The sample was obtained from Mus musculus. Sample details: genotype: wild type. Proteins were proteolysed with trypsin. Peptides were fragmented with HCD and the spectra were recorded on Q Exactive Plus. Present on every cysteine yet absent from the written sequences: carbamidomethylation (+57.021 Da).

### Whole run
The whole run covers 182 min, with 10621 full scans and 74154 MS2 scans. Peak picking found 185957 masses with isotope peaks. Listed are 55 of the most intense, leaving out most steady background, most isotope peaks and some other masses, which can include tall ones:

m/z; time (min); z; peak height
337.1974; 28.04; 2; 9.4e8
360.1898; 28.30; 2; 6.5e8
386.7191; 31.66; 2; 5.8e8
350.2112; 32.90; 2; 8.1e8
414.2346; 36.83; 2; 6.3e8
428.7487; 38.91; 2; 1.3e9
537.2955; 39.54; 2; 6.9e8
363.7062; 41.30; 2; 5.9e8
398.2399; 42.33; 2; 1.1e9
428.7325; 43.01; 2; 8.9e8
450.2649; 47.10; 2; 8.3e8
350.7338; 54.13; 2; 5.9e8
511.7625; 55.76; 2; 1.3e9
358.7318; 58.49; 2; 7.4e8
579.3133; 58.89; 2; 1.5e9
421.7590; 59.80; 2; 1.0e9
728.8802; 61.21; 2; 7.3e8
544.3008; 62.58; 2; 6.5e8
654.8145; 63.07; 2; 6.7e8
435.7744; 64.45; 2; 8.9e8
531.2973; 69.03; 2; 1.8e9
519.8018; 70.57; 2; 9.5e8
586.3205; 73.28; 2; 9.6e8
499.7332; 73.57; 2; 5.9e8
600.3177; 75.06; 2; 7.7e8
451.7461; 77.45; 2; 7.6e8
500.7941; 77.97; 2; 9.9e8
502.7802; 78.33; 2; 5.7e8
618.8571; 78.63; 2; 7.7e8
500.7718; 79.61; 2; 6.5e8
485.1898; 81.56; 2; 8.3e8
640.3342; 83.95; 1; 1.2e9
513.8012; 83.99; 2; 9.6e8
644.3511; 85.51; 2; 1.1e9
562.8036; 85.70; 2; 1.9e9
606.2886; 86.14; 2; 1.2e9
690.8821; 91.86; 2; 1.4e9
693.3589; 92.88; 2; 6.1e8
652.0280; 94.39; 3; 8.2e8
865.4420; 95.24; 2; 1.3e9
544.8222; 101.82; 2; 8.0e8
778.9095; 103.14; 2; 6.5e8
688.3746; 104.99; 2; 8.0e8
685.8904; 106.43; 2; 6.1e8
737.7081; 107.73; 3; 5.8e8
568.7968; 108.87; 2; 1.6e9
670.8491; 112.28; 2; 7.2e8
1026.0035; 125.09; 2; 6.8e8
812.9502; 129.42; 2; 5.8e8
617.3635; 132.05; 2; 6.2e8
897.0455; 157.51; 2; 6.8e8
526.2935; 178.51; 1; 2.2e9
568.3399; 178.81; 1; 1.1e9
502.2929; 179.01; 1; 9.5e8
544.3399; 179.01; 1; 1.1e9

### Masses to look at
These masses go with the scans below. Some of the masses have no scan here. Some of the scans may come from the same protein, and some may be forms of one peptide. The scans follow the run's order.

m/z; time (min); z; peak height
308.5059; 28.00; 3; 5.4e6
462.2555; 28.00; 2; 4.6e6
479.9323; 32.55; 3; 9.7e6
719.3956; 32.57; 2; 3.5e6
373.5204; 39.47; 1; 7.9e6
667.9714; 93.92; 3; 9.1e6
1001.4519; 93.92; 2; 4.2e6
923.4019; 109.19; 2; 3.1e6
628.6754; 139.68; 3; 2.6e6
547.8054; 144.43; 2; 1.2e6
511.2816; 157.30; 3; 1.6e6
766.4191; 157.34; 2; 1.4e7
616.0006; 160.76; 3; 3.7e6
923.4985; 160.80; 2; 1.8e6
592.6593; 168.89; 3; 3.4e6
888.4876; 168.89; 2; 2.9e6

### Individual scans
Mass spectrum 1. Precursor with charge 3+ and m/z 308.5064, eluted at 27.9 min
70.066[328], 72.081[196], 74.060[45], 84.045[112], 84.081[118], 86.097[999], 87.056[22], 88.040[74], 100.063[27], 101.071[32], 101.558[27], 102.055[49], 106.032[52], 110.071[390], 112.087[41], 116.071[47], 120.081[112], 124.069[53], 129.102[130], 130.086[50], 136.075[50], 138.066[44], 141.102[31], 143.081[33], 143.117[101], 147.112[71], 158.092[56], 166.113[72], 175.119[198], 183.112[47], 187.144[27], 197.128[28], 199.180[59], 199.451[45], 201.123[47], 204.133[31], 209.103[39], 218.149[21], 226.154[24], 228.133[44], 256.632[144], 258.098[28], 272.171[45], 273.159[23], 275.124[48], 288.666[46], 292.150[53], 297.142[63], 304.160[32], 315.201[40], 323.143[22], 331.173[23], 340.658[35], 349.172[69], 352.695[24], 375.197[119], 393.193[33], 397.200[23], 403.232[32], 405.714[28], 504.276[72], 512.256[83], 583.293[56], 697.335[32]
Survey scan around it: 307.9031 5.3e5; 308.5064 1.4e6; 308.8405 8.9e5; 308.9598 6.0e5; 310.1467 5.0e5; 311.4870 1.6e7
Fragment annotation: 84.045 immonium E-H2O | 86.097 immonium L/I | 87.056 immonium N | 102.055 immonium E | 110.071 immonium H | 112.087 immonium R-NH3 | 158.092 y1-NH3+ | 175.119 y1+ | 199.180 a2+ | 209.103 AH internal | 228.133 LN internal | 256.632 y4++ | 292.150 y5++ | 304.160 y2+ | 323.143 NAH internal | 340.658 y6-NH3++ | 349.172 y6++ | 375.197 y3+ | 397.200 y7-NH3++ | 405.714 y7++ | 512.256 y4+ | 583.293 y5+ | 697.335 y6+
Peptide call: LLNAHAER 99%

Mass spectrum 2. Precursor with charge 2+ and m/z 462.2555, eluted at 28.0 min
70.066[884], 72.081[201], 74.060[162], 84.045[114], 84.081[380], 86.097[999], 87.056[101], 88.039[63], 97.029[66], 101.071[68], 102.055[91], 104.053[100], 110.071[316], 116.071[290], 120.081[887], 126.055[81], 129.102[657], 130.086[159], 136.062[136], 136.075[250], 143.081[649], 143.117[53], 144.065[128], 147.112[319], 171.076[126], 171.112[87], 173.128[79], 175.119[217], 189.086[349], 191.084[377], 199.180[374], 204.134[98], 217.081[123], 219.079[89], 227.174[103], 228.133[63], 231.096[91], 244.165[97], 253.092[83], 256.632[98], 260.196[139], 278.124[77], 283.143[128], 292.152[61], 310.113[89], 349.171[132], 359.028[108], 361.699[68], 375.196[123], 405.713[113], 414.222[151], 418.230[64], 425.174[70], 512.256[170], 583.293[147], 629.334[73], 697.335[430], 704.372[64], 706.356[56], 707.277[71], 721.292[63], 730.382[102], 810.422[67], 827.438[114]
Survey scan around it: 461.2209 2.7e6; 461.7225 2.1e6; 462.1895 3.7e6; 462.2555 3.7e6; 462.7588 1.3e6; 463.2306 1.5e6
The same neutral mass as scan 1, in a different charge state and at about the same time. Shared peaks include that scan's y3+, y4+, y4++, y5+, y5++, y6+, y6++ and y7++.
Fragment annotation: 84.045 immonium E-H2O | 86.097 immonium L/I | 87.056 immonium N | 102.055 immonium E | 110.071 immonium H | 175.119 y1+ | 199.180 a2+ | 227.174 b2+ | 256.632 y4++ | 283.143 y5-H2O++ | 292.152 y5++ | 349.171 y6++ | 375.196 y3+ | 405.713 y7++ | 512.256 y4+ | 583.293 y5+ | 697.335 y6+ | 810.422 y7+
Peptide call: LLNAHAER 99%

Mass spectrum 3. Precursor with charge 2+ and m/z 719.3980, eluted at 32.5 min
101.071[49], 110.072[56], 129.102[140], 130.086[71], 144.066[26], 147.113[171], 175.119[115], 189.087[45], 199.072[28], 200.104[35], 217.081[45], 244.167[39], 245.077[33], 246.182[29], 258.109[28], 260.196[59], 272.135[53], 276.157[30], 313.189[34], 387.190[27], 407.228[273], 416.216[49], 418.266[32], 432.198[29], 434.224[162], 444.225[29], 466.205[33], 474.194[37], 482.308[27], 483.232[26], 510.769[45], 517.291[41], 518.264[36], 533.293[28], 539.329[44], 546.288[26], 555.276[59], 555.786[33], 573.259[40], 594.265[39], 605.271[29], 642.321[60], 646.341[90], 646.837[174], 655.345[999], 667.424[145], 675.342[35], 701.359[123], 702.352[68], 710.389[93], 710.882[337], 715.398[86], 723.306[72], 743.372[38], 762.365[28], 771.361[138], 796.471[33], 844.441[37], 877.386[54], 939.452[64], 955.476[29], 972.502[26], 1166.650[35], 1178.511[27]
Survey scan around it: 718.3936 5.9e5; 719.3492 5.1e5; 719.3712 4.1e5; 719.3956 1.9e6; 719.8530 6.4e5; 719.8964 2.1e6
Fragment annotation: 101.071 immonium Q | 129.102 y1-H2O+ | 130.086 y1-NH3+ | 147.113 y1+ | 272.135 b2+ | 482.308 y4-NH3+ | 642.321 b5+ | 646.341 b11++ | 667.424 y6+ | 710.389 precursor-H2O++ | 710.882 precursor-NH3++ | 743.372 a6+ | 771.361 b6+ | 796.471 y7+ | 939.452 b8+ | 1166.650 y10+
Peptide call: RDLQEEPAPVRK 90%
Probable co-eluting peptide: AQEHQEPAESALK (2+, m/z 719.35): 200.104 b2+ | 260.196 y2+ | 418.266 y4+ | 466.205 b4+ | 594.265 b5+ | 715.398 y7+ | 723.306 b6+ | 844.441 y8+ | 972.502 y9+ | 1178.511 b11+

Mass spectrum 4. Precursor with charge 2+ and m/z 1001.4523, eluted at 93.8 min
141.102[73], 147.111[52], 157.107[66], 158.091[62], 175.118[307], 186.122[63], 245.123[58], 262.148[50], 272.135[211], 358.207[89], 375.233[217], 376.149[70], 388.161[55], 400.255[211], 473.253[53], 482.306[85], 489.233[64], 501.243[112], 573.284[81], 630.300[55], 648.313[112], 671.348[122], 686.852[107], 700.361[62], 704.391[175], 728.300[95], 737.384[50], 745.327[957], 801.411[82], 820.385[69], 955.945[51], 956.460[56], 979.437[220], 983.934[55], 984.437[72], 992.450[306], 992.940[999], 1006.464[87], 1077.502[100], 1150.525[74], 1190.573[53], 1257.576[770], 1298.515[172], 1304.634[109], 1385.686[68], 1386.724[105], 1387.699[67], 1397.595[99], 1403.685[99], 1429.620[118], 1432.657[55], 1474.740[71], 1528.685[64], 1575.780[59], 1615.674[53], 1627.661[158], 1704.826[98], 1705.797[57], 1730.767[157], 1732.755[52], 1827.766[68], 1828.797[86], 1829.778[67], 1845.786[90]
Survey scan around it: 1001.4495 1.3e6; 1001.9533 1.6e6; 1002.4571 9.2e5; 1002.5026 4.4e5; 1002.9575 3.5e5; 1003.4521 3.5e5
Fragment annotation: 157.107 y1-H2O+ | 158.091 y1-NH3+ | 175.118 y1+ | 245.123 y2-NH3+ | 262.148 y2+ | 272.135 b2+ | 358.207 y3-NH3+ | 375.233 y3+ | 573.284 b5+ | 630.300 b6+ | 704.391 y6+ | 728.300 b7-NH3+ | 745.327 b7+ | 992.450 precursor-H2O++ | 992.940 precursor-NH3++ | 1077.502 y9-NH3+ | 1257.576 y10+ | 1298.515 b11+ | 1397.595 b12+ | 1429.620 y12+ | 1528.685 y13+ | 1627.661 b14+ | 1730.767 y15+ | 1827.766 b16+ | 1845.786 y16+
Peptide call: RDAMVGN(+0.98)YTCEVTELSR 99%

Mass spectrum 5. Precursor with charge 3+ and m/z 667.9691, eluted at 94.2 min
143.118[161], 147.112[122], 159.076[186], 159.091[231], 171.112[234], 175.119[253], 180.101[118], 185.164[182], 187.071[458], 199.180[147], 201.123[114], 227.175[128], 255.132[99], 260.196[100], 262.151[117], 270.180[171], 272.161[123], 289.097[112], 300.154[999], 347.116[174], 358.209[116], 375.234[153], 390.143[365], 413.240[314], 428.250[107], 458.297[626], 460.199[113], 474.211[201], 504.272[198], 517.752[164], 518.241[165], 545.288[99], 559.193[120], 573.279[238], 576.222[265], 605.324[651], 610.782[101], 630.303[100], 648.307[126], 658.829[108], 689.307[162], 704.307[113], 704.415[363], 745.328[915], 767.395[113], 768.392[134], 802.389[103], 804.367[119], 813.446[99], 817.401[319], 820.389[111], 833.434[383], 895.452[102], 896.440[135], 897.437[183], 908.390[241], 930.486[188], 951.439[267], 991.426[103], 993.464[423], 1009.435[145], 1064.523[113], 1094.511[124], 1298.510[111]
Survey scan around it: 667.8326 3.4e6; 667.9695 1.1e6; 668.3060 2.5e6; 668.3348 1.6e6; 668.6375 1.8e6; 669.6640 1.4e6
The same neutral mass as scan 4, at another charge and at about the same time. Shared peaks include that scan's b5+, b6+, b7+, b11+, y1+, y2+ and y3+.
Fragment annotation: 175.119 y1+ | 262.151 y2+ | 358.209 y3-NH3+ | 375.234 y3+ | 474.211 b4+ | 504.272 y4+ | 545.288 a5+ | 573.279 b5+ | 605.324 y5+ | 630.303 b6+ | 745.328 b7+ | 833.434 y7+ | 908.390 b8+ | 991.426 b9-H2O+ | 993.464 y8+ | 1009.435 b9+ | 1094.511 y9+ | 1298.510 b11+
Peptide call: RDAMVGN(+0.98)YTCEVTELSR 99%

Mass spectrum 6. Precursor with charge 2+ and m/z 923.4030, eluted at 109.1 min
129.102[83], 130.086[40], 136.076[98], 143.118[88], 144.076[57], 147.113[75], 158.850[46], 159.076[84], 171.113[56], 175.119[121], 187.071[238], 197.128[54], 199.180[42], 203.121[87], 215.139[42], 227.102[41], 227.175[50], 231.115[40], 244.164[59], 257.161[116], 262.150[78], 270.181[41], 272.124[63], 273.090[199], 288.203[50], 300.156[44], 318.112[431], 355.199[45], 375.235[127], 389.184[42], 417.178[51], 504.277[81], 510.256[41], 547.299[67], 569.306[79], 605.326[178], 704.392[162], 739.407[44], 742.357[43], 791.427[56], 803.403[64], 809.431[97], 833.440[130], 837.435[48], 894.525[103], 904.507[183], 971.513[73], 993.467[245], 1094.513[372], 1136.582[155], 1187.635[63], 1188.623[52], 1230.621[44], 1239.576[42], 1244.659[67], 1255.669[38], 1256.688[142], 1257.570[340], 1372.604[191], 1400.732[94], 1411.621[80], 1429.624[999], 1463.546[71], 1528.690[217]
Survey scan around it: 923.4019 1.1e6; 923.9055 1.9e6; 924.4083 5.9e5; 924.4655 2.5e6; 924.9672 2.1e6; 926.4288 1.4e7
Against scan 5, this peptide measures about 156.09 Da lighter. Shared peaks include scan 5's y1+, y2+, y3+, y4+, y5+, y7+, y8+ and y9+. Shifted by that mass: scan 5's b4+ to 318.112 (b3+ here), b5+ to 417.178 (b4+ here).
Fragment annotation: 136.076 immonium Y | 159.076 a2+ | 175.119 y1+ | 187.071 b2+ | 203.121 MV-CO internal | 231.115 MV internal | 262.150 y2+ | 272.124 VGN(+0.98) internal | 318.112 b3+ | 375.235 y3+ | 389.184 a4+ | 417.178 b4+ | 504.277 y4+ | 605.326 y5+ | 704.392 y6+ | 833.440 y7+ | 993.467 y8+ | 1094.513 y9+ | 1239.576 y10-H2O+ | 1257.570 y10+ | 1372.604 y11+ | 1411.621 y12-H2O+ | 1429.624 y12+ | 1528.690 y13+
Peptide call: DAMVGN(+0.98)YTCEVTELSR 99%

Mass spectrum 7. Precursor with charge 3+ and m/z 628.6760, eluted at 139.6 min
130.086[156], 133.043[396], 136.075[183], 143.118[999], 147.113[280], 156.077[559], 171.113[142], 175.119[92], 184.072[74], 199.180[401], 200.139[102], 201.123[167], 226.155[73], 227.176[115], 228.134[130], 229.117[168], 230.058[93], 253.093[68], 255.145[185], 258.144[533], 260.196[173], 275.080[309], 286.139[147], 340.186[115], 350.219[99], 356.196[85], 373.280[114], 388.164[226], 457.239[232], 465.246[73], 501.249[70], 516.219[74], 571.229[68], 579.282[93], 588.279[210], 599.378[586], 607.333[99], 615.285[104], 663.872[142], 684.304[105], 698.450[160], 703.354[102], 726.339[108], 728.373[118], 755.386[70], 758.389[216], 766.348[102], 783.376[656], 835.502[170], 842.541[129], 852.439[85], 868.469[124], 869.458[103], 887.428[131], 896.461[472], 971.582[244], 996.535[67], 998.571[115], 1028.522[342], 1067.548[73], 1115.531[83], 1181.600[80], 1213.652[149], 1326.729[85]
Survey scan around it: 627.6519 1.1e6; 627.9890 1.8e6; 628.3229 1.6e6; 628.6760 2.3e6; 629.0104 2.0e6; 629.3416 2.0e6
Fragment annotation: 130.086 y1-NH3+ | 133.043 immonium C(cam) | 136.075 immonium Y | 143.118 a2+ | 147.113 y1+ | 171.113 b2+ | 260.196 y2+ | 340.186 PEL internal | 373.280 y3+ | 388.164 ICN internal | 501.249 ICNL internal | 516.219 NTYH internal | 599.378 y5+ | 607.333 y10++ | 663.872 y11++ | 698.450 y6+ | 835.502 y7+ | 869.458 b15++ | 998.571 y8+ | 1213.652 y10+ | 1326.729 y11+
Peptide call: GICNLLNTYHVPELIK 99%

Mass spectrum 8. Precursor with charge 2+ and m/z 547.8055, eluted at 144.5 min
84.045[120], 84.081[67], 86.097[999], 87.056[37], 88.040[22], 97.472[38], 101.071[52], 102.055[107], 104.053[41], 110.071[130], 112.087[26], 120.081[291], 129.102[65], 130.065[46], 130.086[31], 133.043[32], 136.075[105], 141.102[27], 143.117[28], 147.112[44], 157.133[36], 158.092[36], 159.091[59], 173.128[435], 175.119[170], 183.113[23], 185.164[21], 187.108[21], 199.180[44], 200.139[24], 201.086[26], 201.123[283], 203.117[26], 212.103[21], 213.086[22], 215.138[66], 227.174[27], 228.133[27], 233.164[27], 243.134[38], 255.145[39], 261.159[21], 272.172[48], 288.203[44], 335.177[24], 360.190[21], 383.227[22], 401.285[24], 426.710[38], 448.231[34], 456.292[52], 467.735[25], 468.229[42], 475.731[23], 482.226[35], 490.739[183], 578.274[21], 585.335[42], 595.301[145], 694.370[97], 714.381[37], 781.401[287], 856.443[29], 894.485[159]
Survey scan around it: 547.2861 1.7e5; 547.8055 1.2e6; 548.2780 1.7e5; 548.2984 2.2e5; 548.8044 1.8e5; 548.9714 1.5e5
Fragment annotation: 86.097 immonium L/I | 112.087 immonium R-NH3 | 120.081 immonium F | 133.043 immonium C(cam) | 158.092 y1-NH3+ | 173.128 a2+ | 175.119 y1+ | 183.113 b2-H2O+ | 187.108 SV internal | 199.180 LL-CO internal | 201.123 b2+ | 227.174 LL internal | 288.203 y2+ | 383.227 b4-H2O+ | 448.231 y3+ | 578.274 y4-NH3+ | 595.301 y4+ | 694.370 y5+ | 781.401 y6+ | 894.485 y7+
Peptide call: SLLSVFCLR 99%

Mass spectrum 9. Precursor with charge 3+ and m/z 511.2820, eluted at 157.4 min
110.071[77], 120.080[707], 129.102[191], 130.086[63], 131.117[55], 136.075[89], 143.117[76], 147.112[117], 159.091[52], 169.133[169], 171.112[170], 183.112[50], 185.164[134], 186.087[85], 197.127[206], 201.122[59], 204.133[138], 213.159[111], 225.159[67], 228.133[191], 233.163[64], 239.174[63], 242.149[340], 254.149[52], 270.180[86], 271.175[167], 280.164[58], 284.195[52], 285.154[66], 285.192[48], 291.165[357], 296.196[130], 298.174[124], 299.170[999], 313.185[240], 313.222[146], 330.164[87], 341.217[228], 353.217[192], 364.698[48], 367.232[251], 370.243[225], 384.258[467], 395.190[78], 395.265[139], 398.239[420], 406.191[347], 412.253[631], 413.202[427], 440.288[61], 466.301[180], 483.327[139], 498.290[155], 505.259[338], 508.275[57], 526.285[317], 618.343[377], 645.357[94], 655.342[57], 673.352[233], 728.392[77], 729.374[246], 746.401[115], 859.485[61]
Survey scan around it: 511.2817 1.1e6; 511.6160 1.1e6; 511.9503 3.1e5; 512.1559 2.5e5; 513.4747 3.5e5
Fragment annotation: 120.080 immonium F | 129.102 y1-H2O+ | 130.086 y1-NH3+ | 147.112 y1+ | 169.133 a2+ | 183.112 VT-H2O internal | 185.164 LV-CO internal | 197.127 b2+ | 201.122 VT internal | 204.133 y2+ | 213.159 LV internal | 242.149 LQ internal | 270.180 a3+ | 280.164 b3-H2O+ | 291.165 y3+ | 298.174 b3+ | 330.164 TDL internal | 341.217 QLV internal | 364.698 y7-H2O++ | 395.190 b4-H2O+ | 406.191 y4+ | 413.202 b4+ | 498.290 a5+ | 505.259 y5+ | 508.275 b5-H2O+ | 526.285 b5+ | 618.343 y6+ | 645.357 a6+ | 655.342 b6-H2O+ | 673.352 b6+ | 728.392 y7-H2O+ | 729.374 y7-NH3+ | 746.401 y7+ | 859.485 y8+
Peptide call: PVTDLFLQLVDSGK 99%

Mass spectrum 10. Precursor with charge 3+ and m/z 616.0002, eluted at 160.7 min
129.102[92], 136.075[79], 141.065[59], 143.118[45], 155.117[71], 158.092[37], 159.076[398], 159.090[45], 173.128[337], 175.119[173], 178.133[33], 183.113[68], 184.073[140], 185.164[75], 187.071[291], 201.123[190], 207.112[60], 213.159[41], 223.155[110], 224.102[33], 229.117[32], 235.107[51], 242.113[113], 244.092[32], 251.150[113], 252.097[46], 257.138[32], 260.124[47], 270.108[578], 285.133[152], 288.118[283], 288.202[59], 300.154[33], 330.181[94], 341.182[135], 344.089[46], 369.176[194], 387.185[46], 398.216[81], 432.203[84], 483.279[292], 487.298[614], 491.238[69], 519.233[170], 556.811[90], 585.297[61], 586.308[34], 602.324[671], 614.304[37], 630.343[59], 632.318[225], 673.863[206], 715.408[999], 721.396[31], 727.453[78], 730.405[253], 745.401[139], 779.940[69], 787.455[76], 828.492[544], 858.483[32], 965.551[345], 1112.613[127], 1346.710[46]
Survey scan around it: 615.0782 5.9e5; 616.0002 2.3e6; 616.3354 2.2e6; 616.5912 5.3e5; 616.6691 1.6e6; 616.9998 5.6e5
Fragment annotation: 158.092 y1-NH3+ | 159.076 a2+ | 173.128 TV-CO internal | 175.119 y1+ | 183.113 TV-H2O internal | 185.164 VL-CO internal | 187.071 b2+ | 201.123 TV internal | 207.112 SF-CO internal | 213.159 VL internal | 223.155 HI-CO internal | 229.117 LN(+0.98) internal | 235.107 SF internal | 244.092 N(+0.98)GA internal | 251.150 HI internal | 257.138 FH-CO internal | 260.124 a3+ | 270.108 b3-H2O+ | 285.133 FH internal | 288.118 b3+ | 288.202 y2+ | 369.176 b4-H2O+ | 387.185 b4+ | 398.216 FHI internal | 432.203 FFH internal | 483.279 y9++ | 487.298 y5+ | 519.233 SFFH internal | 556.811 y10++ | 585.297 y6-NH3+ | 602.324 y6+ | 630.343 y11++ | 673.863 y12++ | 715.408 y7+ | 721.396 y13-H2O++ | 730.405 y13++ | 779.940 y14++ | 828.492 y8+ | 965.551 y9+ | 1112.613 y10+ | 1346.710 y12+
Peptide call: DATVLSFFHILN(+0.98)GAALR 99%

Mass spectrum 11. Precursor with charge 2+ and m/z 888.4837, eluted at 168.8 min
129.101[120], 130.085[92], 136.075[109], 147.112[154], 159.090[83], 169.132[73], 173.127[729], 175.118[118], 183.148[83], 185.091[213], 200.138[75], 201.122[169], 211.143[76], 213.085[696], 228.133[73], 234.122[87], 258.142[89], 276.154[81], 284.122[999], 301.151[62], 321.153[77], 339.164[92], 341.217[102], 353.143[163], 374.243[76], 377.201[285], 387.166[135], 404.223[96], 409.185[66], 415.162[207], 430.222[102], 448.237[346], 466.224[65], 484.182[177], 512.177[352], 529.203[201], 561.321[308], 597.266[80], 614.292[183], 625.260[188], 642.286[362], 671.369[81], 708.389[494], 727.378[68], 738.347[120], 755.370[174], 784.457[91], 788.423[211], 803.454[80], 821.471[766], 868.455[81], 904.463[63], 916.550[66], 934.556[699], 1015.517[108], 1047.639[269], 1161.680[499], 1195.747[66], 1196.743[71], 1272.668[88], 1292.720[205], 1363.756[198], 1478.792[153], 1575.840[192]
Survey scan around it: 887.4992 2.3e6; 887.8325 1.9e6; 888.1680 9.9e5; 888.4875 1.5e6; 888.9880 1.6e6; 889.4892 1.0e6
Fragment annotation: 129.101 y1-H2O+ | 130.085 y1-NH3+ | 147.112 y1+ | 173.127 a2+ | 183.148 IP-CO internal | 185.091 PD-CO internal | 200.138 NL-CO internal | 201.122 b2+ | 211.143 IP internal | 213.085 PD internal | 228.133 NL internal | 258.142 y2-H2O+ | 276.154 y2+ | 284.122 PDA internal | 341.217 NLI internal | 374.243 ILF internal | 377.201 y3+ | 415.162 PDAM internal | 448.237 y4+ | 466.224 b5-H2O+ | 529.203 PDAMN internal | 561.321 y5+ | 597.266 b6-H2O+ | 642.286 PDAMNL internal | 708.389 y6+ | 788.423 y14++ | 803.454 y7-H2O+ | 821.471 y7+ | 916.550 y8-H2O+ | 934.556 y8+ | 1047.639 y9+ | 1161.680 y10+ | 1292.720 y11+ | 1363.756 y12+ | 1478.792 y13+ | 1575.840 y14+
Peptide call: SIPDAMNLILFLATEK 99%

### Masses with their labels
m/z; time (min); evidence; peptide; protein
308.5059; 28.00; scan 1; LLNAHAER; Lrpprc
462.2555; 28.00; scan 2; LLNAHAER; Lrpprc
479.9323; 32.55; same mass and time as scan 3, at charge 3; RDLQEEPAPVRK; Lrpprc
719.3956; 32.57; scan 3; RDLQEEPAPVRK; Lrpprc
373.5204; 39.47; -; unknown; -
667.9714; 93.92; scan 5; RDAMVGN(+0.98)YTCEVTELSR; Cd47
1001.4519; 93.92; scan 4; RDAMVGN(+0.98)YTCEVTELSR; Cd47
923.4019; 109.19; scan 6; DAMVGN(+0.98)YTCEVTELSR; Cd47
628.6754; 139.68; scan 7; GICNLLNTYHVPELIK; Lrpprc
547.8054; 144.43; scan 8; SLLSVFCLR; Lrpprc
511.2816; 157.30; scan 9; PVTDLFLQLVDSGK; Lrpprc
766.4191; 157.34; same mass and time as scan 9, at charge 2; PVTDLFLQLVDSGK; Lrpprc
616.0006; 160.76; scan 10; DATVLSFFHILN(+0.98)GAALR; Lrpprc
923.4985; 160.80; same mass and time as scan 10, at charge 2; DATVLSFFHILN(+0.98)GAALR; Lrpprc
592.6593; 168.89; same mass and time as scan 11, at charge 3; SIPDAMNLILFLATEK; Lrpprc
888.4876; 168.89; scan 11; SIPDAMNLILFLATEK; Lrpprc

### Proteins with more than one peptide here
- Scans 1, 2, 3, 7, 8, 9, 10 and 11: 7 peptides of Leucine-rich PPR motif-containing protein, mitochondrial (Lrpprc, Q6PB66). These scans cover residues 66-77, 272-279, 333-348, 624-639, 782-798, 1251-1264 and 1283-1291 of its 1392 residues.
- Scans 4, 5 and 6: 2 peptides of Leukocyte surface antigen CD47 (Cd47, Q61735). These scans cover residues 103-119 of its 303 residues.